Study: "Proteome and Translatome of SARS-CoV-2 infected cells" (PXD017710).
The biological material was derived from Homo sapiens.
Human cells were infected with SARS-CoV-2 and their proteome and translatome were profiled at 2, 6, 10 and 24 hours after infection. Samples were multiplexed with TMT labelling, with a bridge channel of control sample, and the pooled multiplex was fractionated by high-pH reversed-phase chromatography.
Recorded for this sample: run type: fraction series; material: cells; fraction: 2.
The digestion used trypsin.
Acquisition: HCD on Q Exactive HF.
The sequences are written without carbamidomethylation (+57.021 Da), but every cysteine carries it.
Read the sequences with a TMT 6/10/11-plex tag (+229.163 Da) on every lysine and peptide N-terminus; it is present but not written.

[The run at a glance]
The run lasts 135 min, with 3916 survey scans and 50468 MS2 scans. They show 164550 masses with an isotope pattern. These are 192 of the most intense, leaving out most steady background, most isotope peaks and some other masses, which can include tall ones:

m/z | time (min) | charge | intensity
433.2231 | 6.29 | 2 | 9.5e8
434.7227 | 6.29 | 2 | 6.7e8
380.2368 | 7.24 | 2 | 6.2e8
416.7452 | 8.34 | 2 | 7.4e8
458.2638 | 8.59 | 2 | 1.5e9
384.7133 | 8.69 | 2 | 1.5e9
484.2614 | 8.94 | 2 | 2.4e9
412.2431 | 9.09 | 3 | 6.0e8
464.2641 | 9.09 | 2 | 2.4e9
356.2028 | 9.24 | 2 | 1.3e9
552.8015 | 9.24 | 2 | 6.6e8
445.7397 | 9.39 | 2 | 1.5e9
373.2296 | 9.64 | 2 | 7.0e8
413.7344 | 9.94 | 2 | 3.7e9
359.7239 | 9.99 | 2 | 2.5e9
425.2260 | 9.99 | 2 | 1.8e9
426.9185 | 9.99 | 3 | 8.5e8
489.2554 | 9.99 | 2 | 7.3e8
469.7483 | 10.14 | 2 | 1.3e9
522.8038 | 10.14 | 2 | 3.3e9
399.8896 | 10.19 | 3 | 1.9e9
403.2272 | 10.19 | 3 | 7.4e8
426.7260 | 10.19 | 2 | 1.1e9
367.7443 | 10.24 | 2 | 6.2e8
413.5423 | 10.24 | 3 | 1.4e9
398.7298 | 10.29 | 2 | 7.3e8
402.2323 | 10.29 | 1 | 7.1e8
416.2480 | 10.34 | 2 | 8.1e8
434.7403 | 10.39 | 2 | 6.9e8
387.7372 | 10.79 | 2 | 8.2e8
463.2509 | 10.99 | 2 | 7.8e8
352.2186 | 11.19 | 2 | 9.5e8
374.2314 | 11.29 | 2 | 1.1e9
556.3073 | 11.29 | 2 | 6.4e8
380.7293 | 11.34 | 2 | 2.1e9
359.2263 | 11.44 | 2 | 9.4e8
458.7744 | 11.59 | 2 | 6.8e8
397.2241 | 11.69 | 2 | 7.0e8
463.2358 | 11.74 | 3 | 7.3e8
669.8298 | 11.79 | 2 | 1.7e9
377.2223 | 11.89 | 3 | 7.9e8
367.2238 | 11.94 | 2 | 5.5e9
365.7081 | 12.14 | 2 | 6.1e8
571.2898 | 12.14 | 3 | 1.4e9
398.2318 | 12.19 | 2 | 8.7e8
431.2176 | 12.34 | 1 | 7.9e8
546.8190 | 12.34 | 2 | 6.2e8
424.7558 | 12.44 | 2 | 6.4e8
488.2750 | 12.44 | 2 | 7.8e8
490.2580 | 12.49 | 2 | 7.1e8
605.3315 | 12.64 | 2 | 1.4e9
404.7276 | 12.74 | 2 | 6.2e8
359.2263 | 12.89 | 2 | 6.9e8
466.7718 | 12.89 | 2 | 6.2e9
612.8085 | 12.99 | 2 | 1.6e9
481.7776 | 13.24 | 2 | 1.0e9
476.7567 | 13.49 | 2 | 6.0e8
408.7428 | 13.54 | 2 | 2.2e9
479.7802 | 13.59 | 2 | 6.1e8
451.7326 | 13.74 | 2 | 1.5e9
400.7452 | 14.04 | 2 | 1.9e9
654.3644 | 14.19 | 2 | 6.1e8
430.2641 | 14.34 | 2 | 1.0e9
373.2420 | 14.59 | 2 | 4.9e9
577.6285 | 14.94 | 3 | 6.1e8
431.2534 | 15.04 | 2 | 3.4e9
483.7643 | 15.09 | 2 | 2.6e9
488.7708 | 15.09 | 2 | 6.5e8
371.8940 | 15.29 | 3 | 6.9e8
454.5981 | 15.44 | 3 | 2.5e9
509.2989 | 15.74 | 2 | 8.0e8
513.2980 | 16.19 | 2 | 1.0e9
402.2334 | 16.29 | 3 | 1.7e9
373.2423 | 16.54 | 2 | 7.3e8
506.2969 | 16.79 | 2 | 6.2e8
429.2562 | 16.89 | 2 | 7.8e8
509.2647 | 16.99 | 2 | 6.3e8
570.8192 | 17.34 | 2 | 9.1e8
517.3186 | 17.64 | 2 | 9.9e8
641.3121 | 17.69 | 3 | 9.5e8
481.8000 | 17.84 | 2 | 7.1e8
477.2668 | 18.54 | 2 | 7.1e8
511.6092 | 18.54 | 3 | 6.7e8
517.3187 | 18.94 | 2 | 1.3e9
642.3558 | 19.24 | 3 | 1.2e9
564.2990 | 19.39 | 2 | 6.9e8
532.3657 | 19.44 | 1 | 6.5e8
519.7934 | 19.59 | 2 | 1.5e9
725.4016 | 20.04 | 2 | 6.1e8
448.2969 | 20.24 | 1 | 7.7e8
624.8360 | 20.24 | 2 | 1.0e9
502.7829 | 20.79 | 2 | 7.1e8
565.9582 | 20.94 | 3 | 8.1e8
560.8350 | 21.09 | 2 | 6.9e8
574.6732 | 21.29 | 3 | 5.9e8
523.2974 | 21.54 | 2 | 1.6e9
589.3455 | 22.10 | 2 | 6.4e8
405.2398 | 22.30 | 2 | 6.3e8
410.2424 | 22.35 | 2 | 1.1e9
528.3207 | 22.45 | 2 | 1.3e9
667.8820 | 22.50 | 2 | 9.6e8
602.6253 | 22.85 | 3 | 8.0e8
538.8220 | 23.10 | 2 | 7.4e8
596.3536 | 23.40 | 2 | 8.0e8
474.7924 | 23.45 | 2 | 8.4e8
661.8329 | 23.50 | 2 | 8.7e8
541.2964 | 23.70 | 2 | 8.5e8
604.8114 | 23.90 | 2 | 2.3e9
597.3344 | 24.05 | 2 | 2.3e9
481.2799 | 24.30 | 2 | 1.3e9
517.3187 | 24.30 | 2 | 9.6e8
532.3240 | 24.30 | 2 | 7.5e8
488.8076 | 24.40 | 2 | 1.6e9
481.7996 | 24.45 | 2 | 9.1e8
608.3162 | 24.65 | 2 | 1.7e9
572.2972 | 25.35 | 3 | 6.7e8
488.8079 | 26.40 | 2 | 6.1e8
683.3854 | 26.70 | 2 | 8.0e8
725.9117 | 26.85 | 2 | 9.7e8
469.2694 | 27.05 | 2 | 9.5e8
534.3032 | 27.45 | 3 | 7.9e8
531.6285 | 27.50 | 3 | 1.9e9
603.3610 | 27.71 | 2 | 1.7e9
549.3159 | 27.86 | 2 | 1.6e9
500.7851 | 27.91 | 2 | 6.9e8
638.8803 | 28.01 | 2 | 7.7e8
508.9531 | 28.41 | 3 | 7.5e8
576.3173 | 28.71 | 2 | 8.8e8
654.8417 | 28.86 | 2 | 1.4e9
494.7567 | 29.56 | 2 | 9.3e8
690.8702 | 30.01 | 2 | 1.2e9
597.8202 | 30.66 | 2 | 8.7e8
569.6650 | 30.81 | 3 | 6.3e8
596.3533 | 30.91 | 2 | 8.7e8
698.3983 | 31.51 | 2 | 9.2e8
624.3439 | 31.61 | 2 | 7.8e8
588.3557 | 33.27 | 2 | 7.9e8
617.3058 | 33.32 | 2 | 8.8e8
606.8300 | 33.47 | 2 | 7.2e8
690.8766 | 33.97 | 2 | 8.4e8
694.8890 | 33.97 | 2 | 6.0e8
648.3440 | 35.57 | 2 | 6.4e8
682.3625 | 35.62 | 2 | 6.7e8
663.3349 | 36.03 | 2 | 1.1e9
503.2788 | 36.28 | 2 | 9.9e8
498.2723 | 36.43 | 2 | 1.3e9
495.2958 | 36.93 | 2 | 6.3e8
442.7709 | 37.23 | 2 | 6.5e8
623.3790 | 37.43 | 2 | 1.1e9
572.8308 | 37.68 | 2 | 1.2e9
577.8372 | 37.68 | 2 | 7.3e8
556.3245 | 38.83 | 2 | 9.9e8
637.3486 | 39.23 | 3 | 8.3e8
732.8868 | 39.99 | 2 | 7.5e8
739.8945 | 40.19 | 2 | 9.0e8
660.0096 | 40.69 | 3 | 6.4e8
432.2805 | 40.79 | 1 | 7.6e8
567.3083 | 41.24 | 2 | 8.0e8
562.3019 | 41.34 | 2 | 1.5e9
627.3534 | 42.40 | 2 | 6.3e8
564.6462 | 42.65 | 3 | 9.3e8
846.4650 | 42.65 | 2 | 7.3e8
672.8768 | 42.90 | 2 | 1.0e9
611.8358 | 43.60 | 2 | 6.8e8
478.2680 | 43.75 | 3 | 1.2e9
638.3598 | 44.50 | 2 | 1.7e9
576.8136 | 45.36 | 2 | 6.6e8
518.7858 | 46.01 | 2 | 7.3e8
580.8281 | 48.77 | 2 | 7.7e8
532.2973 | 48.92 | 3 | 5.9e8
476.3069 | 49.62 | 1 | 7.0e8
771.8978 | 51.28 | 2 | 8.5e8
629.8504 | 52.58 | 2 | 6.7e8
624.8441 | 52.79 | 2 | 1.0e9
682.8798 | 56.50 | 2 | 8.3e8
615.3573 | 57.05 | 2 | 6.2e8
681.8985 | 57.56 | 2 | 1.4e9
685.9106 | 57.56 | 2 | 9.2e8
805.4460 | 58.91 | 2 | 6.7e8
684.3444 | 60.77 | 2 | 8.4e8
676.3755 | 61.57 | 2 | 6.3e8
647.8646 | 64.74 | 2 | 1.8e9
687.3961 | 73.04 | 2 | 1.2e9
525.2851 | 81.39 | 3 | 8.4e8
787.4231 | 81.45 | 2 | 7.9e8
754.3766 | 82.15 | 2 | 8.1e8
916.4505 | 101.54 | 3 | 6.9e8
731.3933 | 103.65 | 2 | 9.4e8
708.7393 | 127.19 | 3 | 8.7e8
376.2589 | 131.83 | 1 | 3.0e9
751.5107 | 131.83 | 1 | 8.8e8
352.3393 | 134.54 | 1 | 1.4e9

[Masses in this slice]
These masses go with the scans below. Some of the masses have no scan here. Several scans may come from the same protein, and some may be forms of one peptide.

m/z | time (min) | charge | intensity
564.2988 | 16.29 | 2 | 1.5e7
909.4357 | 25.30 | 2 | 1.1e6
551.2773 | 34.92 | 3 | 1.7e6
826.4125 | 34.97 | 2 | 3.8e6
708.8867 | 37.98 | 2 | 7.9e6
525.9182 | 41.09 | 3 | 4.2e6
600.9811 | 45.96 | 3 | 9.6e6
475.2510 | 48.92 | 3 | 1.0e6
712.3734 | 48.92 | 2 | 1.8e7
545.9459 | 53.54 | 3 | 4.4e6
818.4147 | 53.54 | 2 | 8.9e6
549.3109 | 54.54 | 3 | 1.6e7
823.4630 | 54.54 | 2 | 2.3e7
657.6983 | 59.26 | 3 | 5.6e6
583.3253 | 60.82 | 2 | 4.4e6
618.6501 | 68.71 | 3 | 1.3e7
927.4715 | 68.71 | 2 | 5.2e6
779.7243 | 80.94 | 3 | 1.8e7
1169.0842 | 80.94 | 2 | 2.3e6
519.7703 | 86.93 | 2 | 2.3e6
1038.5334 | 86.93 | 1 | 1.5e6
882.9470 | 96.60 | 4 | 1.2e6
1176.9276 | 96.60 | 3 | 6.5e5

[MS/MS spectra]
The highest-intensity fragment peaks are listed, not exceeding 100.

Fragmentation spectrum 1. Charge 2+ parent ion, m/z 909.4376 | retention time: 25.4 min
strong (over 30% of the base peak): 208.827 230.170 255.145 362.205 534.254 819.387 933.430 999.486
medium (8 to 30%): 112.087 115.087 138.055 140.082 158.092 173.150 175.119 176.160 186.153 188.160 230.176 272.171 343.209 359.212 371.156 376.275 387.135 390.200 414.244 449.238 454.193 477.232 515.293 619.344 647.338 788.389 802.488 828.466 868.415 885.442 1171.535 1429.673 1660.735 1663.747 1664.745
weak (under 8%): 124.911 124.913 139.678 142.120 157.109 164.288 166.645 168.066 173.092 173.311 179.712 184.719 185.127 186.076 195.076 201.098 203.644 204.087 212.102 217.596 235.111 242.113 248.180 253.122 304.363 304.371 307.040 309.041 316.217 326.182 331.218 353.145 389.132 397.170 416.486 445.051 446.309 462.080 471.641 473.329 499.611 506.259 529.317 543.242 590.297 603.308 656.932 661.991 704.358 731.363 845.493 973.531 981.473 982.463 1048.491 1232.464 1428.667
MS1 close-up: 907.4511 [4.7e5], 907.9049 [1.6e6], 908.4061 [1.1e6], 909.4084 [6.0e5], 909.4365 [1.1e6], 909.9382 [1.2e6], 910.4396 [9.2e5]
Best match: CSGIGDNPGSETAAPR (confidence 0.99)
Fragment annotation:
112.087 immonium R-17
157.109 y1-18
158.092 y1-17
173.092 int(TA)
175.119 y1
212.102 int(NP)
230.170 cleaved tag
242.113 int(PGS)
255.145 y2-17
272.171 y2
326.182 y3-17
343.209 y3
362.205 a1
371.156 int(PGSE)
390.200 b1
414.244 y4
449.238 a2
477.232 b2
506.259 a3
515.293 y5
534.254 b3
543.242 int(PGSETA)
619.344 a4
647.338 b4
704.358 b5
731.363 y7
788.389 y8
819.387 b6
868.415 y9-17
885.442 y9
933.430 b7
981.473 y10-18
982.463 y10-17
999.486 y10
1171.535 y12
1428.667 y15
1429.673 y15 iso1

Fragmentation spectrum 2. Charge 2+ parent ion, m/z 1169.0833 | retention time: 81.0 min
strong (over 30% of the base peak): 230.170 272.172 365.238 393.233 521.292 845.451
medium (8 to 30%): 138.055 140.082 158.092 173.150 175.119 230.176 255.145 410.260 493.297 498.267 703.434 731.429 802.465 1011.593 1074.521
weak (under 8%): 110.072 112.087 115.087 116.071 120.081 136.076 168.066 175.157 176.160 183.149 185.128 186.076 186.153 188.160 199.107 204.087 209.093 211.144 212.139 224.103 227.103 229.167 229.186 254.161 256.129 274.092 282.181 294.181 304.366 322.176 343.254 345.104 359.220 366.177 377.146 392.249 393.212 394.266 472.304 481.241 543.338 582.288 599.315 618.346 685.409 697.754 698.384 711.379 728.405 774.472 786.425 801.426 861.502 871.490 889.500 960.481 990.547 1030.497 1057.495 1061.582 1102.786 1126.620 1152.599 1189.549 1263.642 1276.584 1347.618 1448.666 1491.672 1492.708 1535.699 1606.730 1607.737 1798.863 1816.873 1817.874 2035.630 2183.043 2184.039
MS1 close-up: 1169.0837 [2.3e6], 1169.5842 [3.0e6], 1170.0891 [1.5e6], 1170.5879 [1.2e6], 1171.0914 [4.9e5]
Best match: YQPLASTASDNDFVTPEPR (confidence 0.99)
Fragment annotation:
112.087 immonium R-17
120.081 immonium F
136.076 immonium Y
158.092 y1-17
175.119 y1
183.149 int(PL-28)
185.128 int(LA)
199.107 int(TP)
209.093 int(PE-18)
211.144 int(PL)
227.103 int(PE)
230.170 cleaved tag
254.161 y2-18
255.145 y2-17
272.172 y2
282.181 int(PLA)
345.104 int(DND)
365.238 a1
377.146 int(NDF)
393.233 b1
481.241 y4-17
493.297 a2
498.267 y4
521.292 b2
582.288 y5-17
599.315 y5
618.346 b3
698.384 y6
703.434 a4
731.429 b4
774.472 a5
802.465 b5
845.451 y7
861.502 a6
871.490 b6-18
889.500 b6
960.481 y8
990.547 b7
1057.495 y9-17
1061.582 b8
1074.521 y9
1189.549 y10
1263.642 b10
1276.584 y11
1347.618 y12
1448.666 y13
1492.708 b12
1535.699 y14
1606.730 y15
1607.737 y15 iso1
1798.863 y17-18
1816.873 y17
1817.874 y17 iso1

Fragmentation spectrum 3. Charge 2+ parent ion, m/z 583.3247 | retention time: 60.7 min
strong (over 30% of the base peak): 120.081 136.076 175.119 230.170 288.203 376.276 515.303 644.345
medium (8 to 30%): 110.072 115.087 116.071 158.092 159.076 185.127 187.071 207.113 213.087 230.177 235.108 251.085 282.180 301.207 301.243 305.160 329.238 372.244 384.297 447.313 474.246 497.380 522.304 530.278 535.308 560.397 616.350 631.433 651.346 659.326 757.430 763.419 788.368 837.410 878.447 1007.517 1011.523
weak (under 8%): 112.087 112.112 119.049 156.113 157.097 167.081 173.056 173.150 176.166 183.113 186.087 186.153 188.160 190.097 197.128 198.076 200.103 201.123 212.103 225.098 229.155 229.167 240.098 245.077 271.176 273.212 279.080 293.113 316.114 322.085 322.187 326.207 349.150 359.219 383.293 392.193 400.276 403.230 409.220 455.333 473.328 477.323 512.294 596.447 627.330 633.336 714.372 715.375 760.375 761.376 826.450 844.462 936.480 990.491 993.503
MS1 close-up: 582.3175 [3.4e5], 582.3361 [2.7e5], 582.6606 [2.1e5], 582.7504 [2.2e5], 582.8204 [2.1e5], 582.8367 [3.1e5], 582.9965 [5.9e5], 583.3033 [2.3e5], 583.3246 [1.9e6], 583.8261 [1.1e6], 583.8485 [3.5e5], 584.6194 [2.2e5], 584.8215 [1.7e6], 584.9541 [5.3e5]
Best match: VADEISFR (confidence 0.99)
Fragment annotation:
112.087 immonium R-17
120.081 immonium F
158.092 y1-17
175.119 y1
230.170 cleaved tag
301.243 a1
305.160 y2-17
316.114 int(ADE)
322.187 y2
329.238 b1
392.193 y3-17
400.276 b2
409.220 y3
515.303 b3
522.304 y4
616.350 a4
633.336 y5-18
644.345 b4
651.346 y5
757.430 b5
826.450 b6-18
837.410 y7
844.462 b6

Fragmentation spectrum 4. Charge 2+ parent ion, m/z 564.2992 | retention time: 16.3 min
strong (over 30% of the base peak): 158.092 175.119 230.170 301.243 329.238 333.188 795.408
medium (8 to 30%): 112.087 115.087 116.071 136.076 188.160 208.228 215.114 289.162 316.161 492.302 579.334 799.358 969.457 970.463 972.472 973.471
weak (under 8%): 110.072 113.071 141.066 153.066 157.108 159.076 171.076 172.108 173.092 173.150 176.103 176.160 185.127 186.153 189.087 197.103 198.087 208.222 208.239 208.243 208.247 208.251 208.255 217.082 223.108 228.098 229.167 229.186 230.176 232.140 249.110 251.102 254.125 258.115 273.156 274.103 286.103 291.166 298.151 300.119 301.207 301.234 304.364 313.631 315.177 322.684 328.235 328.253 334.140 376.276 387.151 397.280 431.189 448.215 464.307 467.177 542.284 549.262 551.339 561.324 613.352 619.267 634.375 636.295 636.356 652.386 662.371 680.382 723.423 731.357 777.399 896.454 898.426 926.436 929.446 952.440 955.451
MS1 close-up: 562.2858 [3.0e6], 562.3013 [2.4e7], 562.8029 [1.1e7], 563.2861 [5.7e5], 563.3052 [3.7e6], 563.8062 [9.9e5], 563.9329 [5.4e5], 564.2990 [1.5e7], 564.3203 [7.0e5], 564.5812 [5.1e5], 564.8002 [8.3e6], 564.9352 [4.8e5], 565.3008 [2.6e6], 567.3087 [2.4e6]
Best match: VYSTDTGR (confidence 0.99)
Fragment annotation:
112.087 immonium R-17
136.076 immonium Y
141.066 int(TG-18)
157.108 y1-18
158.092 y1-17
159.076 int(TG)
171.076 int(ST-18)
175.119 y1
189.087 int(ST)
215.114 y2-17
217.082 int(TD)
223.108 int(YS-28)
230.170 cleaved tag
232.140 y2
251.102 int(YS)
274.103 int(DTG)
301.243 a1
315.177 y3-18
316.161 y3-17
329.238 b1
333.188 y3
431.189 y4-17
448.215 y4
464.307 a2
467.177 int(YSTD)
492.302 b2
549.262 y5
551.339 a3
561.324 b3-18
579.334 b3
619.267 y6-17
636.295 y6
652.386 a4
662.371 b4-18
680.382 b4
777.399 b5-18
795.408 b5
799.358 y7
896.454 b6

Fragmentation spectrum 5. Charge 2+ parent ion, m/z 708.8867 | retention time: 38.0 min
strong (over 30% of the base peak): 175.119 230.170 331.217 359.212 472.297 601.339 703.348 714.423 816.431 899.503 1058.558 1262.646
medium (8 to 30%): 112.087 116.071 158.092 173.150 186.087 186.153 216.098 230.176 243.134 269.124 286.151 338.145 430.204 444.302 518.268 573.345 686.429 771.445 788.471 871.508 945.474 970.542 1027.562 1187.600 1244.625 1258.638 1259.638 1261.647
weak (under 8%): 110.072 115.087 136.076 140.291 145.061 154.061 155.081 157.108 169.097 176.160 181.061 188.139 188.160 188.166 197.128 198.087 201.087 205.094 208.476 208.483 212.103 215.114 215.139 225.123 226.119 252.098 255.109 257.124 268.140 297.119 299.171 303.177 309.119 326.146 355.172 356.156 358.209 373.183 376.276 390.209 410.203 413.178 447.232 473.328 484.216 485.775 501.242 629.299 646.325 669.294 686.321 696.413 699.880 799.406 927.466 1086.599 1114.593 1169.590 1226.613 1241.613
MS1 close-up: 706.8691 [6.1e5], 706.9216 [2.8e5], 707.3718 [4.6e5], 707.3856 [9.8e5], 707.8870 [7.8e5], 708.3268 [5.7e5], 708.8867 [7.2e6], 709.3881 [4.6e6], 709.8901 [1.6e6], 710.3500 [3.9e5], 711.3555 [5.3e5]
Best match: ELEIGQAGSQR (confidence 0.99)
Fragment annotation:
112.087 immonium R-17
145.061 int(GS)
157.108 y1-18
158.092 y1-17
175.119 y1
186.087 int(GQ)
198.087 int(SQ-18)
215.139 int(LE-28)
216.098 int(SQ)
225.123 int(LE-18)
230.170 cleaved tag
243.134 int(LE)
257.124 int(GQA)
286.151 y2-17
299.171 int(IGQ)
303.177 y2
331.217 a1
359.212 b1
373.183 y3-17
390.209 y3
430.204 y4-17
444.302 a2
447.232 y4
472.297 b2
501.242 y5-17
518.268 y5
573.345 a3
601.339 b3
629.299 y6-17
646.325 y6
686.321 y7-17
686.429 a4
696.413 b4-18
699.880 prec-18^2+
703.348 y7
714.423 b4
771.445 b5
799.406 y8-17
816.431 y8
871.508 a6
899.503 b6
927.466 y9-18
945.474 y9
970.542 b7
1027.562 b8
1058.558 y10
1086.599 a9
1114.593 b9

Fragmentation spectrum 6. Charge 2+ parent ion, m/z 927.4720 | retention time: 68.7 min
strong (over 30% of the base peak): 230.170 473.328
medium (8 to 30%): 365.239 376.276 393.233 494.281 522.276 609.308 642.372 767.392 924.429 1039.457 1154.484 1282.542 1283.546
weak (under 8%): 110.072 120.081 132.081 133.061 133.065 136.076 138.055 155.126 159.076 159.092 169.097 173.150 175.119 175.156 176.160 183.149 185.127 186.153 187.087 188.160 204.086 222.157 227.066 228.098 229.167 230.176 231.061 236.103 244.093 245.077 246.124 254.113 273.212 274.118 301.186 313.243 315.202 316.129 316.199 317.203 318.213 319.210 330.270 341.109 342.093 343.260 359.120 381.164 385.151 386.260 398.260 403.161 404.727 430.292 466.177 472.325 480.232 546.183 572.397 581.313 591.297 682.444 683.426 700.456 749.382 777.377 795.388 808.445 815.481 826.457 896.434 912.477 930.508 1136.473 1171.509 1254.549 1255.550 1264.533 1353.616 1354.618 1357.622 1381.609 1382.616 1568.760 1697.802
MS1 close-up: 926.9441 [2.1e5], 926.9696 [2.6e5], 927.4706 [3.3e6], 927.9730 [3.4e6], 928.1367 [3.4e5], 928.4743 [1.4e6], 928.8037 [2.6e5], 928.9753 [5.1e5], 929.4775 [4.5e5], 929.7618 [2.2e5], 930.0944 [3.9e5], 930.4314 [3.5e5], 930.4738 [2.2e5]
Best match: YESWEDDQVPK (confidence 0.99)
Fragment annotation:
136.076 immonium Y
159.092 immonium W
227.066 int(ED-18)
230.170 cleaved tag
231.061 int(DD)
244.093 int(DQ)
245.077 int(ED)
246.124 int(SW-28)
274.118 int(SW)
316.129 int(WE)
359.120 int(DDQ)
365.239 a1
376.276 y1
385.151 int(ESW-18)
393.233 b1
403.161 int(ESW)
473.328 y2
494.281 a2
522.276 b2
546.183 int(WEDD)
572.397 y3
581.313 a3
591.297 b3-18
609.308 b3
682.444 y4-18
683.426 y4-17
700.456 y4
767.392 a4
777.377 b4-18
795.388 b4
815.481 y5
896.434 a5
924.429 b5
930.508 y6
1039.457 b6
1136.473 b7-18
1154.484 b7
1254.549 a8
1255.550 a8 iso1
1264.533 b8-18
1282.542 b8
1283.546 b8 iso1
1353.616 a9
1354.618 a9 iso1
1381.609 b9
1382.616 b9 iso1

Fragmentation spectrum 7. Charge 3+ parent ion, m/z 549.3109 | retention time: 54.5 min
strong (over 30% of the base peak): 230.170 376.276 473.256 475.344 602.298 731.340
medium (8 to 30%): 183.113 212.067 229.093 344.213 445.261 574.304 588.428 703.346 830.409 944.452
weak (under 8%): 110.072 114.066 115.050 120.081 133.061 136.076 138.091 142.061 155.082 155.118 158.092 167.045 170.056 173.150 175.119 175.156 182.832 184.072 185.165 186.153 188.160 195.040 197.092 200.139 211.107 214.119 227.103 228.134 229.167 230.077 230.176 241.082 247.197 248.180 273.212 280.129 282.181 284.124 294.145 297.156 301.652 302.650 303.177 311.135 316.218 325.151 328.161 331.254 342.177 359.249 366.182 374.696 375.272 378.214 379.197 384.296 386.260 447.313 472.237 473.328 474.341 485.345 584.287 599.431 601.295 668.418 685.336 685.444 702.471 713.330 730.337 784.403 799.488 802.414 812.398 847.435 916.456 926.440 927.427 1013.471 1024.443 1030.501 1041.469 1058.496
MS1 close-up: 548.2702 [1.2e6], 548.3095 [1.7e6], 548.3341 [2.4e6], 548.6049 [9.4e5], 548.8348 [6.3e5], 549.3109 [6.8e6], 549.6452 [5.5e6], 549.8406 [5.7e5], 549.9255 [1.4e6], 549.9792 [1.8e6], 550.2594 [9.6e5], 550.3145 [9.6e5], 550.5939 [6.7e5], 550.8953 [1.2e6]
Best match: NEEEVNNLVK (confidence 0.99)
Fragment annotation:
200.139 int(NL-28)
214.119 int(VN)
228.134 int(NL)
229.093 int(NN)
230.170 cleaved tag
316.218 a1
328.161 int(VNN)
342.177 int(NNL)
344.213 b1
359.249 y1-17
376.276 y1
445.261 a2
473.256 b2
475.344 y2
574.304 a3
584.287 b3-18
588.428 y3
602.298 b3
685.444 y4-17
702.471 y4
703.346 a4
713.330 b4-18
731.340 b4
799.488 y5-17
802.414 a5
812.398 b5-18
830.409 b5
916.456 a6
926.440 b6-18
927.427 b6-17
944.452 b6
1030.501 a7
1041.469 b7-17
1058.496 b7

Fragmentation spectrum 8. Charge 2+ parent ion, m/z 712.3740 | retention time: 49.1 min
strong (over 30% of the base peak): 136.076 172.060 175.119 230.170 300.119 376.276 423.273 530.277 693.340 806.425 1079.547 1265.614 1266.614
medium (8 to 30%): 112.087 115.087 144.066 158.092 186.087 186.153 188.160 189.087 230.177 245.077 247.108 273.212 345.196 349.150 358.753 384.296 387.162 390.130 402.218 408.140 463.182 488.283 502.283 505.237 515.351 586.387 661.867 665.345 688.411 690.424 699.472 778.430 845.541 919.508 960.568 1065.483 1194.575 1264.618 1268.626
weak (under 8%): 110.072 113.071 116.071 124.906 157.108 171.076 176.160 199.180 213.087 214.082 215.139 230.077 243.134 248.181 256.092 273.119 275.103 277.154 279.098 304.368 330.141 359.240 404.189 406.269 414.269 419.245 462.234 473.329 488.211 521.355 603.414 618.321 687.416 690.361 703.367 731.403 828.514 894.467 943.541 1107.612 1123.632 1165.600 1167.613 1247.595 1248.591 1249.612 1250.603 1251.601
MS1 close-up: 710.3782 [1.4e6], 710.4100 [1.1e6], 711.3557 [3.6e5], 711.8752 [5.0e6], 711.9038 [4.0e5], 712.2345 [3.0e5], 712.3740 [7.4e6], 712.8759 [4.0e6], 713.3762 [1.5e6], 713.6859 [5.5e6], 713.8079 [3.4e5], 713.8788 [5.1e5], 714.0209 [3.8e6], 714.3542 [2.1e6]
Best match: DGQYLLTGGDR (confidence 0.99)
Fragment annotation:
112.087 immonium R-17
136.076 immonium Y
157.108 y1-18
158.092 y1-17
175.119 y1
230.077 int(GGD)
230.170 cleaved tag
273.119 y2-17
330.141 y3-17
345.196 b1
349.150 int(GQY)
387.162 y4-17
402.218 b2
404.189 y4
462.234 int(GQYL)
488.211 y5-17
502.283 a3
505.237 y5
530.277 b3
618.321 y6
665.345 a4
693.340 b4
703.367 prec-18^2+
731.403 y7
778.430 a5
806.425 b5
894.467 y8
919.508 b6
1079.547 y10

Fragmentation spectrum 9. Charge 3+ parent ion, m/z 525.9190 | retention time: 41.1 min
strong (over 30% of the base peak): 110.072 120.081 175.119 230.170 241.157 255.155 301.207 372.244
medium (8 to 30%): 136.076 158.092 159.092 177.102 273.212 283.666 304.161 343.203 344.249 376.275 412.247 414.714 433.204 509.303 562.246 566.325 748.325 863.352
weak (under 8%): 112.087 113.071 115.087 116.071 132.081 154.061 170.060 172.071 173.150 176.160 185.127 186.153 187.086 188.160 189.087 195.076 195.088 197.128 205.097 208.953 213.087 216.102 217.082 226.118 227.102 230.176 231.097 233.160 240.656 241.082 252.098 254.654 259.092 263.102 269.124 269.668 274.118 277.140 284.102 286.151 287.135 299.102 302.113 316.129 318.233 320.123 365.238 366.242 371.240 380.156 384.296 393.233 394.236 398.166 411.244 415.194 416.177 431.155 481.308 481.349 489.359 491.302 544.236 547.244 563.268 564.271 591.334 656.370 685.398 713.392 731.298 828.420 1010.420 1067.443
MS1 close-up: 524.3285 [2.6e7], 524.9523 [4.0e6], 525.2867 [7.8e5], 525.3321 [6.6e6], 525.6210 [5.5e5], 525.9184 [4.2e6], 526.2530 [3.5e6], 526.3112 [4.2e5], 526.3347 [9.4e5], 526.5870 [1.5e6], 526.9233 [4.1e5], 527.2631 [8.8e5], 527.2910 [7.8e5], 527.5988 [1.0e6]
Best match: AAHGFDWEEER (confidence 0.99)
Fragment annotation:
110.072 immonium H
112.087 immonium R-17
120.081 immonium F
158.092 y1-17
159.092 immonium W
175.119 y1
177.102 int(GF-28)
195.088 int(HG)
205.097 int(GF)
230.170 cleaved tag
231.097 int(EE-28)
241.082 int(EE-18)
255.155 b3^2+
259.092 int(EE)
263.102 int(FD)
273.212 a1
274.118 int(DW-28)
283.666 b4^2+
286.151 y2-18
287.135 y2-17
301.207 b1
302.113 int(DW)
304.161 y2
316.129 int(WE)
320.123 int(GFD)
344.249 a2
372.244 b2
414.714 b6^2+
415.194 y3-18
416.177 y3-17
431.155 int(DWE)
433.204 y3
481.308 a3
509.303 b3
544.236 y4-18
562.246 y4
563.268 b8-18^2+
566.325 b4
685.398 a5
713.392 b5
731.298 y5-17
748.325 y5
828.420 b6
863.352 y6
1010.420 y7
1067.443 y8

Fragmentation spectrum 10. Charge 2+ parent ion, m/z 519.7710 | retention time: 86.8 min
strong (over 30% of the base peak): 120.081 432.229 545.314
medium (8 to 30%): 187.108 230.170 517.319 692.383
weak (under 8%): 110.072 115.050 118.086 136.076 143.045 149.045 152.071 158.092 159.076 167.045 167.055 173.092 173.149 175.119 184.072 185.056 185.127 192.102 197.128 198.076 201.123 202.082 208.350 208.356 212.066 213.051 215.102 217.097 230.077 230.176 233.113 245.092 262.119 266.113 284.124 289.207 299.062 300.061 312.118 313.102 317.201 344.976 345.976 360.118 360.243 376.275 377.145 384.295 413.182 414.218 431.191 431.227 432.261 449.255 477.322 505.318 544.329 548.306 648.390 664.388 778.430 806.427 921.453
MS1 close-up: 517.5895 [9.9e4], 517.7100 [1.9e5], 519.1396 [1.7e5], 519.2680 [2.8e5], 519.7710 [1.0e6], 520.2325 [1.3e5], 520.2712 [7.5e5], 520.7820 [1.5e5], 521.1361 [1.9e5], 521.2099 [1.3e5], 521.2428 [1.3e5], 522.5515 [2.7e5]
Best match: SDIFNDV (confidence 0.98)
Fragment annotation:
118.086 y1
120.081 immonium F
202.082 int(ND-28)
215.102 y2-18
230.077 int(ND)
230.170 cleaved tag
233.113 y2
262.119 int(FN)
289.207 a1
317.201 b1
377.145 int(FND)
414.218 b2-18
432.229 b2
517.319 a3
545.314 b3
664.388 a4
692.383 b4
778.430 a5
806.427 b5
921.453 b6

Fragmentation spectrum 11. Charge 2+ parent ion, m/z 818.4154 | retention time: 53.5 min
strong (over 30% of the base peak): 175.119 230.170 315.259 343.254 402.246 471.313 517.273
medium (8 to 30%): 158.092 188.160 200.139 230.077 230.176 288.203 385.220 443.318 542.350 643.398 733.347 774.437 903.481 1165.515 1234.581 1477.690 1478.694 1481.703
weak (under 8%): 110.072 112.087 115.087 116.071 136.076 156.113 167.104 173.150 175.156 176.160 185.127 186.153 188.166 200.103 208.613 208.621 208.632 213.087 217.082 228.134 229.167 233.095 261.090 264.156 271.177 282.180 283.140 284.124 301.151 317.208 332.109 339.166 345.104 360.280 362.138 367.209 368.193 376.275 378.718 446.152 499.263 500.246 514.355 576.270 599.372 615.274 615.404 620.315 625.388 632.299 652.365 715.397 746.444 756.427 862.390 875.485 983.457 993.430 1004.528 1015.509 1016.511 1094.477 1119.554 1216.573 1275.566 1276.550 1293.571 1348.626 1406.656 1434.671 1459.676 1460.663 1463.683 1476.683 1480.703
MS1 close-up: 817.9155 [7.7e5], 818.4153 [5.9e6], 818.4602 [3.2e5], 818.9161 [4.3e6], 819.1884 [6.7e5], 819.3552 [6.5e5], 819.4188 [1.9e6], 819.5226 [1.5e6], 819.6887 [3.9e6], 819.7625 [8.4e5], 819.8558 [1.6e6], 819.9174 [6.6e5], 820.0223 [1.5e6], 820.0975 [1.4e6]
Best match: LQATMETDDNIR (confidence 0.99)
Fragment annotation:
112.087 immonium R-17
158.092 y1-17
175.119 y1
200.103 int(QA)
200.139 int(NI-28)
217.082 int(TD)
228.134 int(NI)
230.077 int(DN)
230.170 cleaved tag
233.095 int(TM)
261.090 int(ME)
271.177 y2-17
283.140 int(QAT-18)
288.203 y2
301.151 int(QAT)
315.259 a1
332.109 int(TDD)
343.254 b1
345.104 int(DDN)
362.138 int(TME)
385.220 y3-17
402.246 y3
443.318 a2
446.152 int(TDDN)
471.313 b2
499.263 y4-18
500.246 y4-17
514.355 a3
517.273 y4
542.350 b3
615.274 y5-17
615.404 a4
625.388 b4-18
632.299 y5
643.398 b4
733.347 y6
746.444 a5
756.427 b5-18
774.437 b5
862.390 y7
875.485 a6
903.481 b6
993.430 y8
1004.528 b7
1094.477 y9
1119.554 b8
1165.515 y10
1216.573 b9-18
1234.581 b9
1275.566 y11-18
1276.550 y11-17
1293.571 y11
1348.626 b10

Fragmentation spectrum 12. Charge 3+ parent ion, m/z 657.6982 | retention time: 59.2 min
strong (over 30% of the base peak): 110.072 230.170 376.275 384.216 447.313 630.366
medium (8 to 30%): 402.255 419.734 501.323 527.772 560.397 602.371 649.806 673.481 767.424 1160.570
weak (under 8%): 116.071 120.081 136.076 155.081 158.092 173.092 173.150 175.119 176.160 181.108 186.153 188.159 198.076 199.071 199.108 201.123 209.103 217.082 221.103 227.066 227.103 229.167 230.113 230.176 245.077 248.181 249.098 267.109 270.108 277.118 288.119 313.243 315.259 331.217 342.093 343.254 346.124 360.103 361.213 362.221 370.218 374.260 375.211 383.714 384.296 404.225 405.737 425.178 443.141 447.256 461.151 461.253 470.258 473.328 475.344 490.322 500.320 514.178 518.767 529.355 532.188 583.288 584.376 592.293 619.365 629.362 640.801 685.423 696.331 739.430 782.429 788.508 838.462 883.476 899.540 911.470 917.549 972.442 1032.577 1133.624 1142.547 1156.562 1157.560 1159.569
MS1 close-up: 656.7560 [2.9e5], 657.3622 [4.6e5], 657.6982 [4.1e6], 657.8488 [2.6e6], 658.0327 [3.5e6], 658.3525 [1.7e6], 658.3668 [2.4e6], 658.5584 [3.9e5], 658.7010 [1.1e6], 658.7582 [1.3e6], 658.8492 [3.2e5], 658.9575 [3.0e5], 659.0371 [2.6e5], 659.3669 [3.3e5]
Best match: TAVEHATDEDILAK (confidence 0.99)
Fragment annotation:
110.072 immonium H
155.081 int(AT-18)
173.092 int(AT)
181.108 int(HA-28)
199.071 int(TD-18)
209.103 int(HA)
217.082 int(TD)
227.066 int(DE-18)
230.170 cleaved tag
245.077 int(DE)
249.098 int(EH-18)
267.109 int(EH)
270.108 int(ATD-18)
288.119 int(ATD)
331.217 b1
342.093 int(DED-18)
346.124 int(TDE)
360.103 int(DED)
374.260 a2
375.211 b5-18^2+
376.275 y1
384.216 b5^2+
402.255 b2
419.734 b6^2+
425.178 int(HATD)
447.313 y2
461.151 int(TDED)
461.253 b7-18^2+
470.258 b7^2+
473.328 a3
501.323 b3
518.767 b8-18^2+
527.772 b8^2+
560.397 y3
583.288 b9-18^2+
592.293 b9^2+
602.371 a4
630.366 b4
640.801 b10-18^2+
649.806 b10^2+
673.481 y4
739.430 a5
767.424 b5
788.508 y5
838.462 b6
899.540 y6-18
917.549 y6
1032.577 y7
1133.624 y8

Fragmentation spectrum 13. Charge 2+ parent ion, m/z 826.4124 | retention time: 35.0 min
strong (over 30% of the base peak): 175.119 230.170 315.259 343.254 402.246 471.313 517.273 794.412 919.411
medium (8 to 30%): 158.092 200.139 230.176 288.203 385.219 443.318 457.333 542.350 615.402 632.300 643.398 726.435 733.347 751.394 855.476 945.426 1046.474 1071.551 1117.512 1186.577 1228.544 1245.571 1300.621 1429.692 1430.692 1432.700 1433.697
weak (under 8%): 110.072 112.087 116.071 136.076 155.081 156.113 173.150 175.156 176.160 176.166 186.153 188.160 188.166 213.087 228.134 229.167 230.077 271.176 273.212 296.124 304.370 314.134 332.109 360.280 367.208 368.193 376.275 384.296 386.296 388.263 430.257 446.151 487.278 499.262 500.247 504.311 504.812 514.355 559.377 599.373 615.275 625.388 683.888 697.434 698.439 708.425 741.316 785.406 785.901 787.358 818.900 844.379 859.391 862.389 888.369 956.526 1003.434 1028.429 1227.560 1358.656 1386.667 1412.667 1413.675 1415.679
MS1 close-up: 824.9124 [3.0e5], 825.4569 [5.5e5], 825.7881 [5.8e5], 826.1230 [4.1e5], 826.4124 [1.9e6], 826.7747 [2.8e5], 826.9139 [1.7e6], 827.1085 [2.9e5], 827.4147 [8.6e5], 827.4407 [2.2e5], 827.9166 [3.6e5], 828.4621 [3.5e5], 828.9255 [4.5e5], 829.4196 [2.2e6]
Relative to scan 11, the neutral mass is about 15.99 Da heavier. The peaks in common include that scan's b4, y1, y2, y3, y4, y5, y6 and y7.
Best match: LQATM(+15.99)ETDDNIR (confidence 0.99)
Fragment annotation:
112.087 immonium R-17
158.092 y1-17
175.119 y1
200.139 int(NI-28)
228.134 int(NI)
230.077 int(DN)
230.170 cleaved tag
271.176 y2-17
288.203 y2
315.259 a1
332.109 int(TDD)
343.254 b1
385.219 y3-17
402.246 y3
443.318 a2
446.151 int(TDDN)
471.313 b2
499.262 y4-18
500.247 y4-17
514.355 a3
517.273 y4
542.350 b3
615.275 y5-17
615.402 a4
625.388 b4-18
632.300 y5
643.398 b4
726.435 b5-64
733.347 y6
794.412 prec-64^2+
844.379 y7-18
855.476 b6-64
862.389 y7
945.426 y8-64
956.526 b7-64
1046.474 y9-64
1071.551 b8-64
1117.512 y10-64
1186.577 b9-64
1245.571 y11-64
1300.621 b10-64

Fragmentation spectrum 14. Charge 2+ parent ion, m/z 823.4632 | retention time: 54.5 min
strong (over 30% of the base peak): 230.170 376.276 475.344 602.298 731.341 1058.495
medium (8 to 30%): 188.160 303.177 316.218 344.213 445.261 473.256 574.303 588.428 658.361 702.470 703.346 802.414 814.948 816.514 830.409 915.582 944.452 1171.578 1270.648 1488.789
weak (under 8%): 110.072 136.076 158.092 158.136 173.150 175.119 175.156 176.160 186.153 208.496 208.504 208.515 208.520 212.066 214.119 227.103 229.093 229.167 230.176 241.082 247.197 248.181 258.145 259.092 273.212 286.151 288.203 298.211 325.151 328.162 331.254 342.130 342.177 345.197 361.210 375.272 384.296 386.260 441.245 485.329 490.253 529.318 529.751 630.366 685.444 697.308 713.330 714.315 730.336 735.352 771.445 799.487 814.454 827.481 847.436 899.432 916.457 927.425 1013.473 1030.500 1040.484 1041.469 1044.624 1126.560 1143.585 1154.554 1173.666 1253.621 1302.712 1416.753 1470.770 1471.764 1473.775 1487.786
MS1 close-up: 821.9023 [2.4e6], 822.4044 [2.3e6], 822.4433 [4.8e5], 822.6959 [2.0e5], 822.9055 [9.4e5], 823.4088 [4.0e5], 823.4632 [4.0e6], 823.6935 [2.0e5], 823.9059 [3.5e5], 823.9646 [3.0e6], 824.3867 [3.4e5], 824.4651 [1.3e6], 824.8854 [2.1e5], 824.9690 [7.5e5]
The same neutral mass as scan 7, at another charge and at about the same time. Shared peaks include that scan's b4, b5, b6, b7, y1, y2, y3 and y4.
Best match: NEEEVNNLVK (confidence 0.99)
Fragment annotation:
214.119 int(VN)
229.093 int(NN)
230.170 cleaved tag
241.082 int(EE-18)
259.092 int(EE)
316.218 a1
328.162 int(VNN)
342.177 int(NNL)
344.213 b1
376.276 y1
441.245 int(VNNL)
445.261 a2
473.256 b2
475.344 y2
574.303 a3
588.428 y3
602.298 b3
685.444 y4-17
702.470 y4
703.346 a4
713.330 b4-18
714.315 b4-17
731.341 b4
799.487 y5-17
802.414 a5
814.454 prec-18^2+
814.948 prec-17^2+
816.514 y5
830.409 b5
915.582 y6
916.457 a6
927.425 b6-17
944.452 b6
1030.500 a7
1040.484 b7-18
1041.469 b7-17
1044.624 y7
1058.495 b7
1143.585 a8
1154.554 b8-17
1171.578 b8
1173.666 y8
1253.621 b9-17
1270.648 b9
1302.712 y9

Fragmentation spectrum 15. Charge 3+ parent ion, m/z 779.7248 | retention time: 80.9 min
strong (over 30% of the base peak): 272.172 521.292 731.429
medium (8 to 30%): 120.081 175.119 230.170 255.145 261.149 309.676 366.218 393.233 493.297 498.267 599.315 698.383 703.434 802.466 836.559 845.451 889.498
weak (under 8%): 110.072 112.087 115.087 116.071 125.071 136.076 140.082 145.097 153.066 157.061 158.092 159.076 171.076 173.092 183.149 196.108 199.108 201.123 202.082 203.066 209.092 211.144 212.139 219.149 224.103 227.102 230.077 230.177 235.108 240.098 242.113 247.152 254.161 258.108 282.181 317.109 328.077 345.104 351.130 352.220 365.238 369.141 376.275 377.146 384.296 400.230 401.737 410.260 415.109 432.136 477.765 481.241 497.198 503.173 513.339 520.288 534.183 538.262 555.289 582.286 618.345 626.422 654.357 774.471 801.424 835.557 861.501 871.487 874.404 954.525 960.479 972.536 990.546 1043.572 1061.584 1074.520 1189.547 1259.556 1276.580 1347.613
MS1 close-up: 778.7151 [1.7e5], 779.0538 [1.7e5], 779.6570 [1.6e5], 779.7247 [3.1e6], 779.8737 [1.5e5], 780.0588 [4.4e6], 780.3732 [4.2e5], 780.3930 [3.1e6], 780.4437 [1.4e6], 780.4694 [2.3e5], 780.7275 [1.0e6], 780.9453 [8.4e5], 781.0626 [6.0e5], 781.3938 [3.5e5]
The same neutral mass as scan 2, in a different charge state and at about the same time. The peaks in common include scan 2's y5, y6, y7, y8, y9, y10, y11 and y12.
Best match: YQPLASTASDNDFVTPEPR (confidence 0.99)
Fragment annotation:
112.087 immonium R-17
120.081 immonium F
136.076 immonium Y
145.097 int(TA-28)
158.092 y1-17
159.076 int(AS)
173.092 int(TA)
175.119 y1
183.149 int(PL-28)
199.108 int(TP)
201.123 int(VT)
202.082 int(DN-28)
203.066 int(SD)
209.092 int(PE-18)
211.144 int(PL)
227.102 int(PE)
230.077 int(DN)
230.170 cleaved tag
254.161 y2-18
255.145 y2-17
272.172 y2
282.181 int(PLA)
317.109 int(SDN)
345.104 int(DND)
365.238 a1
377.146 int(NDF)
393.233 b1
432.136 int(SDND)
481.241 y4-17
493.297 a2
498.267 y4
521.292 b2
582.286 y5-17
599.315 y5
618.345 b3
698.383 y6
703.434 a4
731.429 b4
774.471 a5
802.466 b5
845.451 y7
861.501 a6
871.487 b6-18
889.498 b6
960.479 y8
972.536 b7-18
990.546 b7
1043.572 b8-18
1061.584 b8
1074.520 y9
1189.547 y10
1259.556 y11-17
1276.580 y11
1347.613 y12

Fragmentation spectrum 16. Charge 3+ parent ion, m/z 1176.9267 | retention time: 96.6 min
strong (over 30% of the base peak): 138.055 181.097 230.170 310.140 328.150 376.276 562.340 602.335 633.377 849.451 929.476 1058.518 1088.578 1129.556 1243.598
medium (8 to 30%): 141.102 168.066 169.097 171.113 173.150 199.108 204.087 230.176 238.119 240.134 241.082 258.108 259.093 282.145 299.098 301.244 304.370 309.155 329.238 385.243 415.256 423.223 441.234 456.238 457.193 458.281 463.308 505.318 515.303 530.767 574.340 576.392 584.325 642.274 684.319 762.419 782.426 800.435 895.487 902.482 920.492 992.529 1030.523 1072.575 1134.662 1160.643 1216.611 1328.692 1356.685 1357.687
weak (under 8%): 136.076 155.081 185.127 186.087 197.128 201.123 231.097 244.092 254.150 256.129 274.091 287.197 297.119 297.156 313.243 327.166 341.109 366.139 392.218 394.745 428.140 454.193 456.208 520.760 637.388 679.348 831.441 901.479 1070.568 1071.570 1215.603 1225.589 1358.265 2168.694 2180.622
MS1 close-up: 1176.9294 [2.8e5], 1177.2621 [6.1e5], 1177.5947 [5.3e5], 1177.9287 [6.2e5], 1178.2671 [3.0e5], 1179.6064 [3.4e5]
Best match: VEGSPTEEANLPTELQDNSLSPAASEAGEK (confidence 0.99)
Fragment annotation:
141.102 int(PA-28)
169.097 int(PA)
171.113 int(PT-28)
181.097 int(PT-18)
186.087 int(AN)
199.108 int(PT)
201.123 int(SL)
230.170 cleaved tag
231.097 int(TE)
238.119 int(SPA-18)
240.134 int(PAA)
241.082 int(EE-18)
244.092 int(QD)
256.129 int(SPA)
258.108 int(EAG)
259.093 int(EE)
301.244 a1
310.140 int(PTE-18)
327.166 int(SPAA)
328.150 int(PTE)
329.238 b1
376.276 y1
441.234 int(LPTE)
456.208 int(PAASE)
457.193 int(PTEE)
458.281 b2
505.318 y2
515.303 b3
562.340 y3
574.340 a4
584.325 b4-18
602.335 b4
633.377 y4
642.274 int(PTEEAN)
684.319 int(PTELQD)
762.419 y5
782.426 b6-18
800.435 b6
831.441 y6-18
849.451 y6
901.479 a7
902.482 y7-18
920.492 y7
929.476 b7
1030.523 a8
1058.518 b8
1070.568 y9-18
1071.570 y9-18 iso1
1072.575 y9-18 iso2
1088.578 y9
1129.556 b9
1215.603 a10
1225.589 b10-18
1243.598 b10
1328.692 a11
1356.685 b11
1357.687 b11 iso1

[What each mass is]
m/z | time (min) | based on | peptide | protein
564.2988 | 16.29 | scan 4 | VYSTDTGR | LRBA
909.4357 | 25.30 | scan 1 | CSGIGDNPGSETAAPR | LRBA
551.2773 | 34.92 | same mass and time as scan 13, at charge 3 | LQATM(+15.99)ETDDNIR | LRBA
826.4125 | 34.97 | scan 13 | LQATM(+15.99)ETDDNIR | LRBA
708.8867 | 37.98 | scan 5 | ELEIGQAGSQR | NCAPD2
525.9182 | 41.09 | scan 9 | AAHGFDWEEER | NCAPD2
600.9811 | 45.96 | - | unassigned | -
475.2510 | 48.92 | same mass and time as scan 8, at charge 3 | DGQYLLTGGDR | LRBA
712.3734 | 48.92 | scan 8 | DGQYLLTGGDR | LRBA
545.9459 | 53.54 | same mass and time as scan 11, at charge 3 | LQATMETDDNIR | LRBA
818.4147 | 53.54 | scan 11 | LQATMETDDNIR | LRBA
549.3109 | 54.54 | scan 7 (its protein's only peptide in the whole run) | NEEEVNNLVK | PECR (rests on one peptide)
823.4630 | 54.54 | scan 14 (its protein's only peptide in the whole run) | NEEEVNNLVK | PECR (rests on one peptide)
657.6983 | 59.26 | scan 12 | TAVEHATDEDILAK | a variant or close relative of LRBA
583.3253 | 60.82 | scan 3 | VADEISFR | PHAX
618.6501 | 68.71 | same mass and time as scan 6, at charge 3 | YESWEDDQVPK | LRBA
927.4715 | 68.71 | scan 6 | YESWEDDQVPK | LRBA
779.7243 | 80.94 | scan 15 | YQPLASTASDNDFVTPEPR | NCAPD2
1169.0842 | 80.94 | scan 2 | YQPLASTASDNDFVTPEPR | NCAPD2
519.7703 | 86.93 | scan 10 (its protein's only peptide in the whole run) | SDIFNDV | LMBRD2 (rests on one peptide)
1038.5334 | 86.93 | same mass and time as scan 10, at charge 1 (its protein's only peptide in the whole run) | SDIFNDV | LMBRD2 (rests on one peptide)
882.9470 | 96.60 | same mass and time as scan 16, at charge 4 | VEGSPTEEANLPTELQDNSLSPAASEAGEK | LRBA
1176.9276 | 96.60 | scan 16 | VEGSPTEEANLPTELQDNSLSPAASEAGEK | LRBA

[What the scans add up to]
- Scans 1, 4, 6, 8, 11, 12, 13 and 16: 7 peptides of Lipopolysaccharide-responsive and beige-like anchor protein (LRBA, P50851) or of its close relatives.
- Scans 2, 5, 9 and 15: 3 peptides of Condensin complex subunit 1 (NCAPD2, Q15021). These scans cover residues 156-166, 1302-1312 and 1325-1343 of its 1401 residues.